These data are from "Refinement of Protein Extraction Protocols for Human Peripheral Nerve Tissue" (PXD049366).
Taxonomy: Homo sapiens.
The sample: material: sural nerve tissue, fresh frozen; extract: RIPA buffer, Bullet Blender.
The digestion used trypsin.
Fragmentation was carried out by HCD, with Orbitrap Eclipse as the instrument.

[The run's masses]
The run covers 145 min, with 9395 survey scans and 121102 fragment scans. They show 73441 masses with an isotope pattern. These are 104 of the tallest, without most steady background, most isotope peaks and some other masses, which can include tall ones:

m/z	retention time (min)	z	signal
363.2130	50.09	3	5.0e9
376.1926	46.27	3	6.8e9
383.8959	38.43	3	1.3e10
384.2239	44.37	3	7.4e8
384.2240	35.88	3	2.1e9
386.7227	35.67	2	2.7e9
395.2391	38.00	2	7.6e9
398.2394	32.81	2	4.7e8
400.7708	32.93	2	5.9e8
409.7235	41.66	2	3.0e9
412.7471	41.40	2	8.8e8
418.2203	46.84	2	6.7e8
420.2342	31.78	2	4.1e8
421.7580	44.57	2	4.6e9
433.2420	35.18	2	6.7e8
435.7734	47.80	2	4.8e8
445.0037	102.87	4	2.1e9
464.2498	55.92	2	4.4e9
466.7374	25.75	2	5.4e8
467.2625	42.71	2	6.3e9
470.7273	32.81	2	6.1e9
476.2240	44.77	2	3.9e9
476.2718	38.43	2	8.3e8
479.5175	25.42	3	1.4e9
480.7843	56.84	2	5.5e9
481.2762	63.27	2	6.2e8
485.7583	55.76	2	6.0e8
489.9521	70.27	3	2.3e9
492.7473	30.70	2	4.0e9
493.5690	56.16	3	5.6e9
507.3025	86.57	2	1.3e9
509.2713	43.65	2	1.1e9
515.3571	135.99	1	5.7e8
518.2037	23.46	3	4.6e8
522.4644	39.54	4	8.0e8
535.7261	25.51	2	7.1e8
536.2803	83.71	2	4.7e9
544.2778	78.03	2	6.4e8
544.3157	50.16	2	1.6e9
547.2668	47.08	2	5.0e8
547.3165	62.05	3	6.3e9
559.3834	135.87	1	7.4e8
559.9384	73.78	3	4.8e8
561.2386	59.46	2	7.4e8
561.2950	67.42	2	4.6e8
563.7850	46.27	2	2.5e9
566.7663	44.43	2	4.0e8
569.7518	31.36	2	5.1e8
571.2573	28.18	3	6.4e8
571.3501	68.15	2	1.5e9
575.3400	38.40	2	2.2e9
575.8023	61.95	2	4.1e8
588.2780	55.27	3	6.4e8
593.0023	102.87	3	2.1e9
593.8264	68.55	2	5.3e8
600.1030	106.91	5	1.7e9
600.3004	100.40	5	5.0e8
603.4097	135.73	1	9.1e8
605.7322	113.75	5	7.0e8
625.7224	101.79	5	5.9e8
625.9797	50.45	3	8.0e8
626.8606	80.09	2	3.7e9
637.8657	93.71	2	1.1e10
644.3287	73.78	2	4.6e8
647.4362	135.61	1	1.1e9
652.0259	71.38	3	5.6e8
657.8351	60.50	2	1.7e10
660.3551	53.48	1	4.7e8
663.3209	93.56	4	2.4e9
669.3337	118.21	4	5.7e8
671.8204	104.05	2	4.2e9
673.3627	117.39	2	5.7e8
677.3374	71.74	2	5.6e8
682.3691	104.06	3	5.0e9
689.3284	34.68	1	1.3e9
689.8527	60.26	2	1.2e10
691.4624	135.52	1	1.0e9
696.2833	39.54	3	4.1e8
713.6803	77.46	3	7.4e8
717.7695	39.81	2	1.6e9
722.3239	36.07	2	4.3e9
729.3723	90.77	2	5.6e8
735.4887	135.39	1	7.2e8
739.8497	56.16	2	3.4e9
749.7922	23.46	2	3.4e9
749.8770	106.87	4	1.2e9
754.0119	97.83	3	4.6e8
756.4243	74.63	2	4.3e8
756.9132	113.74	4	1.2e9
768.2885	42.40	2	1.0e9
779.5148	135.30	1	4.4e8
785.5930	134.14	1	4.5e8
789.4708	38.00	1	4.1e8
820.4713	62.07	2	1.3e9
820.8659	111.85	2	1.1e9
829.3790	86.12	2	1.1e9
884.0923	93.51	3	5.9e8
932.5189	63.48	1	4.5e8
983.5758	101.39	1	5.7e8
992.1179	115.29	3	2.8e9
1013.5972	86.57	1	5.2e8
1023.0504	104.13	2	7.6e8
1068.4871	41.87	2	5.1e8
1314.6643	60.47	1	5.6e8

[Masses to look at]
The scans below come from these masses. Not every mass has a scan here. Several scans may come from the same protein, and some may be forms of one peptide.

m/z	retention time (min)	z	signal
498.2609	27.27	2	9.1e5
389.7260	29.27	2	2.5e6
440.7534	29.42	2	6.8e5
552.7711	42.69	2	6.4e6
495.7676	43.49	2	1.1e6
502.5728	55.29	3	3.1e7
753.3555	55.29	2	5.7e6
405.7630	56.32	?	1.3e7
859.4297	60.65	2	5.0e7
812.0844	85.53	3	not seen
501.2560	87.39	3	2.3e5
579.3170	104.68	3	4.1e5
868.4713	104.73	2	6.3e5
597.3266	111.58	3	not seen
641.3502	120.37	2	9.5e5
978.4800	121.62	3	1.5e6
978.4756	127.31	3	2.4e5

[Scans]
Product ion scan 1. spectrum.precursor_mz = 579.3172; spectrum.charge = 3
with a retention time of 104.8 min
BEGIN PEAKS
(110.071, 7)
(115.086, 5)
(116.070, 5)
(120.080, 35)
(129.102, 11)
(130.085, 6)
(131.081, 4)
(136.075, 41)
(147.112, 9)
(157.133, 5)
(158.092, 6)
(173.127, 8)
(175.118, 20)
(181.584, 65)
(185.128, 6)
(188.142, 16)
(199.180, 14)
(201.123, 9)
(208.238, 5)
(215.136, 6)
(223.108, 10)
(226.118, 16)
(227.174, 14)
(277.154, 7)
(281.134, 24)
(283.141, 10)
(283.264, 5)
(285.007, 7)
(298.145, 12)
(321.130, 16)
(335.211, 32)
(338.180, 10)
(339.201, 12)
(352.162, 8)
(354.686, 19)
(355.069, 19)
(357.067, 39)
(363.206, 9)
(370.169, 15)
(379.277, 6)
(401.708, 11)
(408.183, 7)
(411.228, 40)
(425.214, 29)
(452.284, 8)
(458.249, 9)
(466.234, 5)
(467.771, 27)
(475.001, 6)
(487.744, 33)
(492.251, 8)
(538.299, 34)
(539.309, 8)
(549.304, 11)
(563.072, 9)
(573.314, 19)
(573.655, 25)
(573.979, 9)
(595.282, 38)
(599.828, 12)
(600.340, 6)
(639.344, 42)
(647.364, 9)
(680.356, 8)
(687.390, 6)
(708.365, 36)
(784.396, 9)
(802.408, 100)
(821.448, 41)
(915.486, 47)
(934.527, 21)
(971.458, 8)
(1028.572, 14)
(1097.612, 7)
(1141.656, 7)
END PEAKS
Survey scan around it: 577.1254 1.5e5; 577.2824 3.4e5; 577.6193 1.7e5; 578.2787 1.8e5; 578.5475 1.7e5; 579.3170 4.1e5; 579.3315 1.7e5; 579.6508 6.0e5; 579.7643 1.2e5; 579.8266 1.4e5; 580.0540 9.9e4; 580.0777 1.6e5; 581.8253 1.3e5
Assignment: PGQSPQLLIYTLSYR
P(correct): 90%
Not ruled out: none close
What each peak is: 136.075 is imm. Y | 158.092 is y1-NH3 | 173.127 is int LS-CO | 175.118 is y1 | 199.180 is int LL-CO | 201.123 is int LS | 215.136 is int TL | 226.118 is int PQ | 227.174 is int LL | 277.154 is int IY | 283.141 is b3 | 338.180 is y2 | 339.201 is int PQL | 352.162 is b4-H2O | 370.169 is b4 | 401.708 is y6²⁺ | 408.183 is y3-NH3 | 425.214 is y3 | 452.284 is int PQLL | 458.249 is y7²⁺ | 538.299 is y4 | 573.314 is parent-H2O³⁺ | 595.282 is b6 | 639.344 is y5 | 708.365 is b7 | 784.396 is y6-H2O | 802.408 is y6 | 821.448 is b8 | 915.486 is y7 | 934.527 is b9 | 1028.572 is y8 | 1097.612 is b10 | 1141.656 is y9

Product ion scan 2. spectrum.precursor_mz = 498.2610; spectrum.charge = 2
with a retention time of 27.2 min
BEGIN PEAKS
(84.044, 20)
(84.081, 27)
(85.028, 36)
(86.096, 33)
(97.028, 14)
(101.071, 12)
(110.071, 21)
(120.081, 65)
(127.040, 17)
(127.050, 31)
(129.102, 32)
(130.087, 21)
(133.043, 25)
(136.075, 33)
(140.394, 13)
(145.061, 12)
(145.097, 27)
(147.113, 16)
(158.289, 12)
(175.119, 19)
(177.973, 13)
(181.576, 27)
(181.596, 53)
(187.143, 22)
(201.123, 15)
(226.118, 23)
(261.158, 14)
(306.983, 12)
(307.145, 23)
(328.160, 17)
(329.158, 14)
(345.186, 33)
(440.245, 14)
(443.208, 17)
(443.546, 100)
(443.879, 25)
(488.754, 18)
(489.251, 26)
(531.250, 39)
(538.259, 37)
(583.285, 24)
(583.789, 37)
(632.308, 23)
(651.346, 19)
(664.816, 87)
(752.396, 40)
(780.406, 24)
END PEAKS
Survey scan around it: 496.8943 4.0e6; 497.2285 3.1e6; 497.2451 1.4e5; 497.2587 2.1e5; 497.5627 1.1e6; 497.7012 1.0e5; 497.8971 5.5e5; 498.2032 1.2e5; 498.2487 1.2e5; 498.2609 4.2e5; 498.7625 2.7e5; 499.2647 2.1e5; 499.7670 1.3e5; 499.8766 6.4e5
Assignment: GSVTIYNNK
P(correct): 99%
Not ruled out: none close
What each peak is: 84.081 is imm. K-NH3 | 86.096 is imm. L/I | 127.050 is b2-H2O | 129.102 is y1-H2O | 130.087 is y1-NH3 | 136.075 is imm. Y | 145.061 is b2 | 147.113 is y1 | 226.118 is b3-H2O | 261.158 is y2 | 440.245 is b5-H2O | 489.251 is parent-H2O²⁺ | 538.259 is y4 | 651.346 is y5 | 752.396 is y6

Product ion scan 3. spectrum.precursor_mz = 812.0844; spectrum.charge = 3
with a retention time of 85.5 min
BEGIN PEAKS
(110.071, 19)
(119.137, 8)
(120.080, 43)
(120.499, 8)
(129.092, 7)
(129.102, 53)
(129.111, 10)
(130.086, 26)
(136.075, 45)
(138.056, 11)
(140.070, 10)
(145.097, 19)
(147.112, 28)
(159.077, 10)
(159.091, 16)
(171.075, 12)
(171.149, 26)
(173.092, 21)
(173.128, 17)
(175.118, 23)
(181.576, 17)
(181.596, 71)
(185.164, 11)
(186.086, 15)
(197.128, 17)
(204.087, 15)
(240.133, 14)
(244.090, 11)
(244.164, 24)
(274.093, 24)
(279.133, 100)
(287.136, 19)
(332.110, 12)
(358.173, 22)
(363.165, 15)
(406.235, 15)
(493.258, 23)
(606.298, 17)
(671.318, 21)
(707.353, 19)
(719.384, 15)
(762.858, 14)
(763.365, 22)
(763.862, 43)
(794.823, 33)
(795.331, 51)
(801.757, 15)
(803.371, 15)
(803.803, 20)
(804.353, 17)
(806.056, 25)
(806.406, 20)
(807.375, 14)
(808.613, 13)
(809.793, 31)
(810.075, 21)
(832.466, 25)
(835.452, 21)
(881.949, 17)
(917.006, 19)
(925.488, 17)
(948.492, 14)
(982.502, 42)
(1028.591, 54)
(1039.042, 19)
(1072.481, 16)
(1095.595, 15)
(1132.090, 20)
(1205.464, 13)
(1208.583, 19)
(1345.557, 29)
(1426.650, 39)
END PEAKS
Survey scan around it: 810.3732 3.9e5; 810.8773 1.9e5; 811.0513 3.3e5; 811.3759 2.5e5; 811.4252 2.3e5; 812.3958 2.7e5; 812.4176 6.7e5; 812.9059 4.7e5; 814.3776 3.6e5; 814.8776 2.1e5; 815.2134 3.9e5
Assignment: TANALNSTNFDEKPVIIASC(cam)LR
P(correct): 99%
Not ruled out: none close
What each peak is: 120.080 is imm. F | 145.097 is a2 | 173.092 is b2 | 175.118 is y1 | 287.136 is b3 | 358.173 is b4 | 363.165 is int TNF | 606.298 is y5 | 719.384 is y6 | 806.406 is parent-NH3³⁺ | 832.466 is y7 | 881.949 is y15²⁺ | 925.488 is y16²⁺ | 982.502 is y17²⁺ | 1028.591 is y9 | 1039.042 is y18²⁺

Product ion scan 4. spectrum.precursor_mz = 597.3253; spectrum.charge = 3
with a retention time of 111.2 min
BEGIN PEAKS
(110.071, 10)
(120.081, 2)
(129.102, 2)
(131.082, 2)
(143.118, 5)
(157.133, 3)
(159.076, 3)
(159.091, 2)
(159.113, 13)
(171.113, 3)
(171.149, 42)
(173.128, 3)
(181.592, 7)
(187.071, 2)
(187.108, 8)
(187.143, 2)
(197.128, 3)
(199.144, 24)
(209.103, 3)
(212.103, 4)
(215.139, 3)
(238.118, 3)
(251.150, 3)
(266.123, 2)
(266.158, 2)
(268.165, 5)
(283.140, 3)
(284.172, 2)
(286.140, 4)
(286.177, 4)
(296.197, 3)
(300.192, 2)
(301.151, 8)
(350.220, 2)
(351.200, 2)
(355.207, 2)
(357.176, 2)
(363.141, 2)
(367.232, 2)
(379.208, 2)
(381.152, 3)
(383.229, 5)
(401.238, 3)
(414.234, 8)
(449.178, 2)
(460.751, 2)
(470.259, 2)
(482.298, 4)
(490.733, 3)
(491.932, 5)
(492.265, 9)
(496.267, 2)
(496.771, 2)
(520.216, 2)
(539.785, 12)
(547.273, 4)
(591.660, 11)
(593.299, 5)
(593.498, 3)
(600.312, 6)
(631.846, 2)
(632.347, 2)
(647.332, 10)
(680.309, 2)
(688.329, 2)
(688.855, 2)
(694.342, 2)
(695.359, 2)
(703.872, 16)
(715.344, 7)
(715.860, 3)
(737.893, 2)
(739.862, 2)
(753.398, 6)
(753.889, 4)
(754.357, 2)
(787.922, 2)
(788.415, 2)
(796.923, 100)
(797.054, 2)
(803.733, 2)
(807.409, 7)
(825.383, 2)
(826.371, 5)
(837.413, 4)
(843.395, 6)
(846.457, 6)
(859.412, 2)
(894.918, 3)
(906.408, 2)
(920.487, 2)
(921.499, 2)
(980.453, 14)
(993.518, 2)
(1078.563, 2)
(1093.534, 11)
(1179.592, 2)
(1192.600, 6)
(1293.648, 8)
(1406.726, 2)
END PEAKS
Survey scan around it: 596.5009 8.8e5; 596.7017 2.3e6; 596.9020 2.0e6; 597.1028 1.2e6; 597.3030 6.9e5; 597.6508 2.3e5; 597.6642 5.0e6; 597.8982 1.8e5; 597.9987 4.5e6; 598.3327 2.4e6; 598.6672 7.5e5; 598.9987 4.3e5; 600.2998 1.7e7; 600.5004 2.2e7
Assignment: VLVQGTVFARM(ox)APEQK
P(correct): 90%
Not ruled out: none close
What each peak is: 120.081 is imm. F | 129.102 is y1-H2O | 547.273 is y9²⁺ | 647.332 is y11²⁺ | 739.862 is y13²⁺ | 1093.534 is y9 | 1192.600 is y10 | 1293.648 is y11

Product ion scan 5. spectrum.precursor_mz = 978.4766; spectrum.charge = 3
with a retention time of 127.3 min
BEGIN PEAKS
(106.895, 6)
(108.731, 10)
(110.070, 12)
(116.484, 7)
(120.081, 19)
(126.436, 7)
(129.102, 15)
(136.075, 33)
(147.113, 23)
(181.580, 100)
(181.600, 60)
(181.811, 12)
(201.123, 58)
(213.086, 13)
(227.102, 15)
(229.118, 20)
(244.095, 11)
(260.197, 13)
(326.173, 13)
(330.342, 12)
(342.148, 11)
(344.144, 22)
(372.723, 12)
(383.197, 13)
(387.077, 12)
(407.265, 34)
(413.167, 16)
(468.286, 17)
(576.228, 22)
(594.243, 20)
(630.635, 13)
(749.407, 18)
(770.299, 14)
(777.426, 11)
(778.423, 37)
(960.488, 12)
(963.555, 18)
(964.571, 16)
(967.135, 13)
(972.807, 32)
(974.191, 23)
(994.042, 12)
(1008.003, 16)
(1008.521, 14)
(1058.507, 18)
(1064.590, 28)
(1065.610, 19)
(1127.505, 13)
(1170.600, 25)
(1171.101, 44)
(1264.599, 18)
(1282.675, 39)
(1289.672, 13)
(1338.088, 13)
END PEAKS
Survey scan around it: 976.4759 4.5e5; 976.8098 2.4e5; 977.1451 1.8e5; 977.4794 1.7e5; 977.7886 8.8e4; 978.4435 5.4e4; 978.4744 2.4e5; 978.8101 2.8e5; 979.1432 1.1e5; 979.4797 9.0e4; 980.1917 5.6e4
Assignment: DLDSYPDLGIENYGVSMTTLNEVFLK
P(correct): 90%
Not ruled out: none close
What each peak is: 120.081 is imm. F | 129.102 is y1-H2O | 136.075 is imm. Y | 147.113 is y1 | 201.123 is a2 | 213.086 is int PD | 229.118 is b2 | 244.095 is int EN | 260.197 is y2 | 326.173 is int PDL | 344.144 is b3 | 407.265 is y3 | 413.167 is b4-H2O | 576.228 is b5-H2O | 594.243 is b5 | 749.407 is y6 | 963.555 is y8 | 972.807 is parent-NH3³⁺ | 1008.003 is y18²⁺ | 1064.590 is y9 | 1170.600 is y21²⁺ | 1171.101 is y21²⁺ 13C | 1282.675 is y11

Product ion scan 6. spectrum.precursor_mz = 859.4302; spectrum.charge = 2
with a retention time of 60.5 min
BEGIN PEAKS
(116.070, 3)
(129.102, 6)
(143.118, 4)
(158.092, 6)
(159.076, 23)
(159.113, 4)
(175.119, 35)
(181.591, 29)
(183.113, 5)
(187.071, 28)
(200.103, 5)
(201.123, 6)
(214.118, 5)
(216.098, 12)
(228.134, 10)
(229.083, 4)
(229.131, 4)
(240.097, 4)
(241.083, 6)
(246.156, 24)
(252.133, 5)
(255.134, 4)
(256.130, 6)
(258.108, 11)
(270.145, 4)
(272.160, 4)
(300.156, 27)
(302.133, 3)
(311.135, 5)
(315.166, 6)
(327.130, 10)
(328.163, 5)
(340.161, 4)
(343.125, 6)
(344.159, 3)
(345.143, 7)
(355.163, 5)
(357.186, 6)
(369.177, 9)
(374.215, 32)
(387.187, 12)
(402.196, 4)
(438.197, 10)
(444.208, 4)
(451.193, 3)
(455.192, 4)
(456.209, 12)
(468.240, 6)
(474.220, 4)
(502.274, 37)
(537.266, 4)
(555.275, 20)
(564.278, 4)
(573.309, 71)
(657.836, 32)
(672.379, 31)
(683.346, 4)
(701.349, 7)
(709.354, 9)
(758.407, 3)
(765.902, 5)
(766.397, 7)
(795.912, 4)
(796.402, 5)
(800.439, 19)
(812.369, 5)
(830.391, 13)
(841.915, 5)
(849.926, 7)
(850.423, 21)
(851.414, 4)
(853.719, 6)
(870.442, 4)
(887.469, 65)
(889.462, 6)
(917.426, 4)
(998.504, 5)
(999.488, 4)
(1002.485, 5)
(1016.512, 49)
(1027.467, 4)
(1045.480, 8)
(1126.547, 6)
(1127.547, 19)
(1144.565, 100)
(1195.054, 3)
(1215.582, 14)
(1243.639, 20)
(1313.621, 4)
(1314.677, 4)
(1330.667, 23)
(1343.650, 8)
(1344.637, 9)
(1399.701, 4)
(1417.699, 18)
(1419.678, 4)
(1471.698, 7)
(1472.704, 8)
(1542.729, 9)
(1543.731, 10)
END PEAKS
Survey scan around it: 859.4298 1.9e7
Assignment: DALSSVQESQVAQQAR selected as M+1
P(correct): 90%
Not ruled out: none close
What each peak is: 158.092 is y1-NH3 | 159.076 is a2 | 175.119 is y1 | 183.113 is int LS-H2O | 187.071 is b2 | 200.103 is int AQ | 201.123 is int LS | 216.098 is int SQ | 228.134 is int VQ | 229.131 is y2-NH3 | 240.097 is int QE-H2O | 246.156 is y2 | 258.108 is int QE | 272.160 is a3 | 300.156 is b3 | 315.166 is int SVQ | 327.130 is int QES-H2O | 328.163 is int AQQ | 345.143 is int QES | 357.186 is y3-NH3 | 369.177 is b4-H2O | 374.215 is y3 | 387.187 is b4 | 402.196 is int SSVQ | 444.208 is int SVQE | 456.209 is b5-H2O | 474.220 is b5 | 502.274 is y4 | 555.275 is b6-H2O | 564.278 is y10-NH3²⁺ | 573.309 is y5 | 672.379 is y6 | 701.349 is b7 | 709.354 is y13²⁺ | 765.902 is y14²⁺ | 766.397 is y14²⁺ 13C | 800.439 is y7 | 812.369 is b8-H2O | 830.391 is b8 | 849.926 is parent-H2O²⁺ | 850.423 is parent-NH3²⁺ | 870.442 is y8-NH3 | 887.469 is y8 | 917.426 is b9 | 998.504 is y9-H2O | 999.488 is y9-NH3 | 1016.512 is y9 | 1027.467 is b10-H2O | 1045.480 is b10 | 1126.547 is b11-H2O | 1127.547 is y10-NH3 | 1215.582 is b12 | 1243.639 is y11 | 1330.667 is y12 | 1343.650 is b13 | 1399.701 is y13-H2O | 1417.699 is y13 | 1471.698 is b14 | 1472.704 is b14 13C | 1542.729 is b15 | 1543.731 is b15 13C

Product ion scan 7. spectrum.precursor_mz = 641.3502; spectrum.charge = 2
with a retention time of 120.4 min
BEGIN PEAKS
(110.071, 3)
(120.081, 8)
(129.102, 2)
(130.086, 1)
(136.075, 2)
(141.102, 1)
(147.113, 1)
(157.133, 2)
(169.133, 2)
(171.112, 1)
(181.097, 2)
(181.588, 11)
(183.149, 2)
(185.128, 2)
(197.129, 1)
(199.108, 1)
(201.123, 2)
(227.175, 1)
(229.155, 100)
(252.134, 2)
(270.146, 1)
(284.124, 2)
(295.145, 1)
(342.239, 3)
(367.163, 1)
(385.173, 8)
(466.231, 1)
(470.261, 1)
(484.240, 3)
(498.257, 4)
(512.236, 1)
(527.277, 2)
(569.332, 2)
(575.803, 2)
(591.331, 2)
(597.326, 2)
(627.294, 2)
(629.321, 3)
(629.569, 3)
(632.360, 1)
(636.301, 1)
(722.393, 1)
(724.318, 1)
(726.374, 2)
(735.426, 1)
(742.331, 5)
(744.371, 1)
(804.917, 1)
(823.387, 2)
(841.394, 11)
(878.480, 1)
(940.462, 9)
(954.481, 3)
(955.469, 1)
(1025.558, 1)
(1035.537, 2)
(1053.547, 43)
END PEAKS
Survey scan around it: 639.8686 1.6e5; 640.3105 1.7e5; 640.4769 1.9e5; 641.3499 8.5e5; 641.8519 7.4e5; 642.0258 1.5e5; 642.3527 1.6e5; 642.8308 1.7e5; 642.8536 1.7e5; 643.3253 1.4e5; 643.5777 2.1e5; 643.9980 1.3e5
Assignment: VPTADLEDVLPL
P(correct): 99%
Not ruled out: none close
What each peak is: 169.133 is a2 | 171.112 is int PT-CO | 181.097 is int PT-H2O | 197.129 is b2 | 199.108 is int PT | 229.155 is y2 | 252.134 is int PTA-H2O | 270.146 is int PTA | 342.239 is y3 | 385.173 is int PTAD | 466.231 is b5-H2O | 484.240 is b5 | 498.257 is int PTADL | 569.332 is a6 | 597.326 is b6 | 726.374 is b7 | 823.387 is b8-H2O | 841.394 is b8 | 940.462 is b9 | 1025.558 is a10 | 1035.537 is b10-H2O | 1053.547 is b10

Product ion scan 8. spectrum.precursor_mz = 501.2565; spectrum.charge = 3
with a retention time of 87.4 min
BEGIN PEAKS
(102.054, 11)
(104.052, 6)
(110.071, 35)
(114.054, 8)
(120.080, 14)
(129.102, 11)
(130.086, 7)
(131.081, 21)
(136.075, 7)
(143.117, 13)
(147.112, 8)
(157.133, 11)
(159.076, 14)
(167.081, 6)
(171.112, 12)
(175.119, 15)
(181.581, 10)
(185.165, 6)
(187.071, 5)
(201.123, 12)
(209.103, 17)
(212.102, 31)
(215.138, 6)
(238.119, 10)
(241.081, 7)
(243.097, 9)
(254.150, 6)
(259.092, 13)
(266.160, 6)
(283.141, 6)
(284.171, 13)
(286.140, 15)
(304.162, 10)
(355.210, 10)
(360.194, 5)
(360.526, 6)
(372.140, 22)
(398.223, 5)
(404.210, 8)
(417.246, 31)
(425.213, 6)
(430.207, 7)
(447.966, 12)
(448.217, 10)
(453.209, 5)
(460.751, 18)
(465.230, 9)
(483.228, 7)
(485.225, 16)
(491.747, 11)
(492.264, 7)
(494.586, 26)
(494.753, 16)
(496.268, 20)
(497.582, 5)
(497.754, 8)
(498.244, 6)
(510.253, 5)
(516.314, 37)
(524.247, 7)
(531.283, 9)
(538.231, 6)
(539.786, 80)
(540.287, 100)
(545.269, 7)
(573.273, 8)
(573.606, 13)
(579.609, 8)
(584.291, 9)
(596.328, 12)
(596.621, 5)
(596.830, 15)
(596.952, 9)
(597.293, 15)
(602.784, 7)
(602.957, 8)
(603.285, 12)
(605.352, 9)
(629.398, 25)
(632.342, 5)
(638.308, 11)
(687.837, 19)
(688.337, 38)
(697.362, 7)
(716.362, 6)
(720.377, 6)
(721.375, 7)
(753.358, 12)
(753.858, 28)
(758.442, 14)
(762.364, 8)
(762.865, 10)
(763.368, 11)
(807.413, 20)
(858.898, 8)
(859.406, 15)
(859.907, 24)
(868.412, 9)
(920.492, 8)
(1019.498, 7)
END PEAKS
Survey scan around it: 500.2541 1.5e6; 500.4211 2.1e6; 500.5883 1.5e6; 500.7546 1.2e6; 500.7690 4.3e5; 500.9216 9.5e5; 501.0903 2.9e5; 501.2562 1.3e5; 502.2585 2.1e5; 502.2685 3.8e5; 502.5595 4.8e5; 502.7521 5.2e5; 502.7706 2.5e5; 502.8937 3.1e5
Assignment: no reliable match

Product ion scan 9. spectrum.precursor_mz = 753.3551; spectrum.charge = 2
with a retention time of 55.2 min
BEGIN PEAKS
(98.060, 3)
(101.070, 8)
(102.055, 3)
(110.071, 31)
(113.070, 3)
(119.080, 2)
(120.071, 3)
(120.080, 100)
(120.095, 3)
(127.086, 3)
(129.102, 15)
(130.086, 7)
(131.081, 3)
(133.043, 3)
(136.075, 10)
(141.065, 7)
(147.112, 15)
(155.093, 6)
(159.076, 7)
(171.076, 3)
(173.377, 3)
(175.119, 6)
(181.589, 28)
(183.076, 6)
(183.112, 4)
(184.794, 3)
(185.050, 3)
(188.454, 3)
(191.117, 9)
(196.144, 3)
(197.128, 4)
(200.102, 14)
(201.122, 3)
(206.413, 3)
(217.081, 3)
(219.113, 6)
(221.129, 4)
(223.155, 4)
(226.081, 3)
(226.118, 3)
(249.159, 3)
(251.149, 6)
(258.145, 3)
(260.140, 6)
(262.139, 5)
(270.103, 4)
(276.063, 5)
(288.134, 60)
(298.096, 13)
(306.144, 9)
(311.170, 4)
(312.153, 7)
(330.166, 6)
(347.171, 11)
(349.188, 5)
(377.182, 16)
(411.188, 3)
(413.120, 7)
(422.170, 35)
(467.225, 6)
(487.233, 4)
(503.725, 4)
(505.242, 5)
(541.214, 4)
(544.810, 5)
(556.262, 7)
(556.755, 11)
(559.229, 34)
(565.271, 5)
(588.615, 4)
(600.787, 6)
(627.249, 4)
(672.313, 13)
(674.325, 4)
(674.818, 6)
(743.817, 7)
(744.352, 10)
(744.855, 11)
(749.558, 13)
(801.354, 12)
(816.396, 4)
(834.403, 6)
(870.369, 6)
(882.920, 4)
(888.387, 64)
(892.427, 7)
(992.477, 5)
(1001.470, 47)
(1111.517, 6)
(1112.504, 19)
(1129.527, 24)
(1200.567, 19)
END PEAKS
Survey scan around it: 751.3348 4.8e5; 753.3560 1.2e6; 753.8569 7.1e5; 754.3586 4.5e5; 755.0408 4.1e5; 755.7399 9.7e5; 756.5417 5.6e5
Assignment: GTFAQLSELHC(cam)DK
P(correct): 99%
Not ruled out: none close
What each peak is: 101.070 is imm. Q | 102.055 is imm. E | 110.071 is imm. H | 120.080 is imm. F | 129.102 is y1-H2O | 130.086 is y1-NH3 | 131.081 is a2 | 133.043 is imm. C(cam) | 141.065 is b2-H2O | 147.112 is y1 | 159.076 is b2 | 183.112 is int LS-H2O | 191.117 is int FA-CO | 200.102 is int AQ | 201.122 is int LS | 217.081 is int SE | 219.113 is int FA | 223.155 is int LH-CO | 251.149 is int LH | 262.139 is y2 | 270.103 is int HC(cam)-CO | 276.063 is int C(cam)D | 288.134 is b3-H2O | 298.096 is int HC(cam) | 306.144 is b3 | 312.153 is int LSE-H2O | 330.166 is int LSE | 347.171 is int FAQ | 349.188 is a4 | 377.182 is b4 | 413.120 is int HC(cam)D | 422.170 is y3 | 467.225 is int SELH | 487.233 is b5-H2O | 505.242 is b5 | 541.214 is y4-H2O | 556.262 is y9-H2O²⁺ | 556.755 is y9-NH3²⁺ | 559.229 is y4 | 565.271 is y9²⁺ | 600.787 is y10²⁺ | 672.313 is y5 | 674.325 is y11²⁺ | 744.352 is parent-H2O²⁺ | 744.855 is parent-H2O²⁺ 13C | 801.354 is y6 | 834.403 is b8 | 870.369 is y7-H2O | 888.387 is y7 | 1001.470 is y8 | 1111.517 is y9-H2O | 1112.504 is y9-NH3 | 1129.527 is y9 | 1200.567 is y10

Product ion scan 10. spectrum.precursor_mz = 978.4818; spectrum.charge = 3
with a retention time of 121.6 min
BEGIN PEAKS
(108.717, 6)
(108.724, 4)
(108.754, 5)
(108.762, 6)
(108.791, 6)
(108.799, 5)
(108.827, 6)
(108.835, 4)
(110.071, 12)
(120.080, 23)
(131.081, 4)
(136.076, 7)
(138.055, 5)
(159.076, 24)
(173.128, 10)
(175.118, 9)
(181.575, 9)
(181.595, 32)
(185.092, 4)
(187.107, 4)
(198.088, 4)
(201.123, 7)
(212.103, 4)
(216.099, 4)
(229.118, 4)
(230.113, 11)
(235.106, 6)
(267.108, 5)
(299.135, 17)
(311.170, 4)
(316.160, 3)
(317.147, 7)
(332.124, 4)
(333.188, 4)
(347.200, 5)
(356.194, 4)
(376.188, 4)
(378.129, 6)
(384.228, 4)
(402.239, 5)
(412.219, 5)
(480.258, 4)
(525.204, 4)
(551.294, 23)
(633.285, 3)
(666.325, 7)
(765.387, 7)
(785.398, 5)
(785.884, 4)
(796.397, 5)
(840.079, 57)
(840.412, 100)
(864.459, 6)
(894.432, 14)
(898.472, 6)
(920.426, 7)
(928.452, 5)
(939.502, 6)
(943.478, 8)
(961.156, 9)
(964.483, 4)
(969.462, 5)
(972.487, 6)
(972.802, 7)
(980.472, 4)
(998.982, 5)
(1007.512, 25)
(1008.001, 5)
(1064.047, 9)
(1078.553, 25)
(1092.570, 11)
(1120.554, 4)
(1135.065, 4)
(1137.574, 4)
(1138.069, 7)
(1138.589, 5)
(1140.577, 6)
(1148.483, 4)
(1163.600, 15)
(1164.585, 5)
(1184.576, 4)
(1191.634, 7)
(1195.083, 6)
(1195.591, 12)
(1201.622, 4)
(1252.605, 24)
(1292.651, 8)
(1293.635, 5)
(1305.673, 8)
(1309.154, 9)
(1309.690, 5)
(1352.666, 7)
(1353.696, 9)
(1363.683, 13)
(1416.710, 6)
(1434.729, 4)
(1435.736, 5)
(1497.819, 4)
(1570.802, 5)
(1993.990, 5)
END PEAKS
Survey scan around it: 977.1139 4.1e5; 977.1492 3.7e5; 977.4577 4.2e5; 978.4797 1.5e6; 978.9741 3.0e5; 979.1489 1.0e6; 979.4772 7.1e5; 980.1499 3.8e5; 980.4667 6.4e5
Assignment: TGASIDDFIQSVEHQNIALEVDAFGTR
P(correct): 99%
Not ruled out: none close
What each peak is: 110.071 is imm. H | 120.080 is imm. F | 131.081 is a2 | 159.076 is b2 | 175.118 is y1 | 198.088 is int GAS-H2O | 212.103 is b3-H2O | 216.099 is int GAS | 230.113 is b3 | 299.135 is b4-H2O | 316.160 is y3-NH3 | 317.147 is b4 | 333.188 is y3 | 356.194 is int QNI | 376.188 is int DFI | 378.129 is int DDF | 412.219 is b5-H2O | 480.258 is y4 | 551.294 is y5 | 666.325 is y6 | 765.387 is y7 | 894.432 is y8 | 920.426 is b9 | 928.452 is b17²⁺ | 943.478 is y17²⁺ | 972.487 is parent-H2O³⁺ | 972.802 is parent-NH3³⁺ | 998.982 is y18-NH3²⁺ | 1007.512 is y9 | 1064.047 is y19²⁺ | 1078.553 is y10 | 1137.574 is y20²⁺ | 1138.069 is y20²⁺ 13C | 1191.634 is y11 | 1195.083 is y21²⁺ | 1195.591 is y21²⁺ 13C | 1252.605 is y22²⁺ | 1305.673 is y12 | 1309.154 is y23²⁺ | 1352.666 is y24²⁺ | 1416.710 is y26²⁺ | 1570.802 is y14

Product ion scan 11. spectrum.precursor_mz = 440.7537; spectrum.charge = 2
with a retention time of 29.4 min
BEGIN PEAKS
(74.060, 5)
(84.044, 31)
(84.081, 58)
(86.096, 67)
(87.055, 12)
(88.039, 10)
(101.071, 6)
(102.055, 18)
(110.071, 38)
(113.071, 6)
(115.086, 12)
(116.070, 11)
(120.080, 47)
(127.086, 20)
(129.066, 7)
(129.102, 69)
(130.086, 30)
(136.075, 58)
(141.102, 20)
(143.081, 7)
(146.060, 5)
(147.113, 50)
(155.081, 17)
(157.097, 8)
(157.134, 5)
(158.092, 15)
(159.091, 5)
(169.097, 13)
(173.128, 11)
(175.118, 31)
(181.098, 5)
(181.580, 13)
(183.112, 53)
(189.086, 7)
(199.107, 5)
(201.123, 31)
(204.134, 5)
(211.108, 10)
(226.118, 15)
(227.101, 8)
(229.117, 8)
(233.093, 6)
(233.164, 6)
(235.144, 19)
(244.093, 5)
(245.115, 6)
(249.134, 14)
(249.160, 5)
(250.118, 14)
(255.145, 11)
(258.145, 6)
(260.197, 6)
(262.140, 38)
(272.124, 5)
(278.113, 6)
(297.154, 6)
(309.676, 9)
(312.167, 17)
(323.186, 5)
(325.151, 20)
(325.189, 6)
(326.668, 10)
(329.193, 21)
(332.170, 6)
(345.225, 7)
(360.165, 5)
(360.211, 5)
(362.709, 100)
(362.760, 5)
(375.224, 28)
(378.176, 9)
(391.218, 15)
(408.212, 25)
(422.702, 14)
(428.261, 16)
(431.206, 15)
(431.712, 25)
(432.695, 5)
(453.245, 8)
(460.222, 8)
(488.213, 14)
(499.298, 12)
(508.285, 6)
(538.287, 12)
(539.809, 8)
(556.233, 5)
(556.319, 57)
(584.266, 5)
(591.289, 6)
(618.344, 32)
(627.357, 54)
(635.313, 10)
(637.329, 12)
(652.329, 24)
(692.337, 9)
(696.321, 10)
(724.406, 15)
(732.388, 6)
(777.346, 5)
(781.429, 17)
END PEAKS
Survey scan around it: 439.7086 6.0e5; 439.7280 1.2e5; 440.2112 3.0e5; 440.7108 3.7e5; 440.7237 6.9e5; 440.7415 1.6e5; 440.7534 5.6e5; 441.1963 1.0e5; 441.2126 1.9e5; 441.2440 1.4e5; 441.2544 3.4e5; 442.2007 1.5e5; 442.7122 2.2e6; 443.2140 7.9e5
Assignment: VGPAGAVGPR
P(correct): 99%
Not ruled out: none close
What each peak is: 129.102 is a2 | 157.097 is b2 | 158.092 is y1-NH3 | 175.118 is y1 | 226.118 is int GPA | 255.145 is y2-NH3 | 297.154 is int PAGA | 312.167 is y3-NH3 | 325.189 is b4 | 329.193 is y3 | 362.709 is y8²⁺ | 391.218 is y9²⁺ | 428.261 is y4 | 453.245 is b6 | 499.298 is y5 | 556.319 is y6 | 627.357 is y7 | 724.406 is y8 | 781.429 is y9

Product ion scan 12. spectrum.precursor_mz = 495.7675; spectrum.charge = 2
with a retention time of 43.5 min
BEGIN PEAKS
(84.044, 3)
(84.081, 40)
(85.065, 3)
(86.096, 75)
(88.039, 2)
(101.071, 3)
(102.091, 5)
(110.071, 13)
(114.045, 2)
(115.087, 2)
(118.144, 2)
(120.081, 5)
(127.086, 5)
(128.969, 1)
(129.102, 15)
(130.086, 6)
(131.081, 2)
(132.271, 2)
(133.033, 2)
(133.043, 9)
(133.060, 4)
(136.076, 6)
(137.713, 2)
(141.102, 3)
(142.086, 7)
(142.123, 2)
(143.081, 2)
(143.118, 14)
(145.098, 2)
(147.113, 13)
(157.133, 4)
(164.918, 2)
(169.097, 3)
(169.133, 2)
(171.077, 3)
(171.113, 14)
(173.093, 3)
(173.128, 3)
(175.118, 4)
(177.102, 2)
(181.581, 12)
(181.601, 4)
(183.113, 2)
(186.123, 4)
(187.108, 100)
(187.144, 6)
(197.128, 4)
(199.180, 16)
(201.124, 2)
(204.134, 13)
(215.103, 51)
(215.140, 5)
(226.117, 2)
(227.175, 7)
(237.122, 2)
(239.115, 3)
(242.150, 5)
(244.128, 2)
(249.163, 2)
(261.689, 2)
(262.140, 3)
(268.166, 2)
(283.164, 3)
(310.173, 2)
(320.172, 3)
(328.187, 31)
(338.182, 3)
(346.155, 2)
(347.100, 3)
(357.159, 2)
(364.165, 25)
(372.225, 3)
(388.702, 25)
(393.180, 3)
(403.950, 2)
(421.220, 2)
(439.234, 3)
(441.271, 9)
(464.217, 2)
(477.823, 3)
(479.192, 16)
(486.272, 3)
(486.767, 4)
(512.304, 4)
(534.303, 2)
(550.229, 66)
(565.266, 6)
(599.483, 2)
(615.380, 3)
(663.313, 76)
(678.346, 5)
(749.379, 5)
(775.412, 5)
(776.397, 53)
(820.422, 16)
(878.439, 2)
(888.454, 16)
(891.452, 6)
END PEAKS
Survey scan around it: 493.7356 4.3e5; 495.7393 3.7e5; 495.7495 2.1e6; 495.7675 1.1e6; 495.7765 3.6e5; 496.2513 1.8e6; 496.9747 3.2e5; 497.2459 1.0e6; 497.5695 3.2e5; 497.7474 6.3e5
Assignment: VAAALTAMDK
P(correct): 99%
Not ruled out: none close
What each peak is: 84.081 is imm. K-NH3 | 86.096 is imm. L/I | 88.039 is imm. D | 129.102 is y1-H2O | 130.086 is y1-NH3 | 143.118 is a2 | 147.113 is y1 | 171.113 is b2 | 242.150 is b3 | 244.128 is y2-H2O | 262.140 is y2 | 393.180 is y3 | 464.217 is y4 | 486.767 is parent-H2O²⁺ | 565.266 is y5 | 678.346 is y6 | 749.379 is y7 | 820.422 is y8 | 891.452 is y9

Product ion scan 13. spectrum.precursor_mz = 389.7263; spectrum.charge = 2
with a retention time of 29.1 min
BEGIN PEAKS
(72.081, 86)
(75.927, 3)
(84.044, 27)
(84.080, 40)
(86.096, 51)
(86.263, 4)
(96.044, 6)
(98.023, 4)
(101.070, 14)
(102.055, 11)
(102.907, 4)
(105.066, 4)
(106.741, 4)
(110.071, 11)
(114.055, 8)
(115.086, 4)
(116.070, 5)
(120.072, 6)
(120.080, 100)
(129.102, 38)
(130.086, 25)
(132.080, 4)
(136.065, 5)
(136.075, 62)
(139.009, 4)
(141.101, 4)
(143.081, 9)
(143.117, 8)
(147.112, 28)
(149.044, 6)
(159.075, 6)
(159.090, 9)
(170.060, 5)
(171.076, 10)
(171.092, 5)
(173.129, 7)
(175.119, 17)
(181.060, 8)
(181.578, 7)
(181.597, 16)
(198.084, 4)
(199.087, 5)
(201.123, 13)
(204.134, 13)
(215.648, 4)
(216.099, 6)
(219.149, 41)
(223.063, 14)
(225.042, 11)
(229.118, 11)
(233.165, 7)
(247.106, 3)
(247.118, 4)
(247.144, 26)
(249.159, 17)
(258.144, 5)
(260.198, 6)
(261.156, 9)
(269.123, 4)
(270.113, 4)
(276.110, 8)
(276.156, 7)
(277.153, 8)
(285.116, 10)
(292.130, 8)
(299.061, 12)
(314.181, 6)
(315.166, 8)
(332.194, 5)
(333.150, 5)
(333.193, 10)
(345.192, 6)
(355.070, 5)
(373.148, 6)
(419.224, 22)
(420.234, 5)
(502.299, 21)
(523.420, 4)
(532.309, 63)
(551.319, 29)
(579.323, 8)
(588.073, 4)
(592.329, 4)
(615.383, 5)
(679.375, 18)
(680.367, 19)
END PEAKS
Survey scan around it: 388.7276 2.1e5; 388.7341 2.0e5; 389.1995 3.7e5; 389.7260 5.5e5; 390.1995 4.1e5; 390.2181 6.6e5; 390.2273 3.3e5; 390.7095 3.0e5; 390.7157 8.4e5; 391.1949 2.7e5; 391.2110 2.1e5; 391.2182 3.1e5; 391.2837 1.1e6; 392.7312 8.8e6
Assignment: VFLSQGK
P(correct): 99%
Not ruled out: none close
What each peak is: 72.081 is imm. V | 84.044 is imm. Q-NH3 | 84.080 is imm. K-NH3 | 86.096 is imm. L/I | 101.070 is imm. Q | 120.080 is imm. F | 129.102 is y1-H2O | 130.086 is y1-NH3 | 147.112 is y1 | 173.129 is int LS-CO | 201.123 is int LS | 204.134 is y2 | 216.099 is int SQ | 219.149 is a2 | 247.144 is b2 | 258.144 is y5-NH3²⁺ | 314.181 is y3-H2O | 315.166 is y3-NH3 | 332.194 is y3 | 419.224 is y4 | 532.309 is y5 | 679.375 is y6

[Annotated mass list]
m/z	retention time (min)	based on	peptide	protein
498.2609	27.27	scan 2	GSVTIYNNK	ABCA8
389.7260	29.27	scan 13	VFLSQGK	ABCA8
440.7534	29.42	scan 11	VGPAGAVGPR	COL1A2
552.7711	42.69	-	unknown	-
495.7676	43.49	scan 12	VAAALTAMDK	TYMP
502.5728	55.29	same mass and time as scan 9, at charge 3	GTFAQLSELHC(cam)DK	HBG2 (or a close relative)
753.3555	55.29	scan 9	GTFAQLSELHC(cam)DK	HBG2 (or a close relative)
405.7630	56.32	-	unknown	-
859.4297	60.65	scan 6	DALSSVQESQVAQQAR selected as M+1	APOC3
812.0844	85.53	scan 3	TANALNSTNFDEKPVIIASC(cam)LR	ABCA8
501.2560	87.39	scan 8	unknown	-
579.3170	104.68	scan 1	PGQSPQLLIYTLSYR	-
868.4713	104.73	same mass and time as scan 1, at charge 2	PGQSPQLLIYTLSYR	-
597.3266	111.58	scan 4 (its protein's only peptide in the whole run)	VLVQGTVFARM(ox)APEQK	ATP13A2 (rests on one peptide)
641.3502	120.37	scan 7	VPTADLEDVLPL	GC
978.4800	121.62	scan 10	TGASIDDFIQSVEHQNIALEVDAFGTR	ABCA8
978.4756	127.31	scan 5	DLDSYPDLGIENYGVSMTTLNEVFLK	ABCA8

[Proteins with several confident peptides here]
- Scans 2, 3, 5, 10 and 13: 5 peptides of ABC-type organic anion transporter ABCA8 (ABCA8, O94911). These scans cover residues 538-546, 686-692, 764-789, 921-947 and 1265-1286 of its 1621 residues.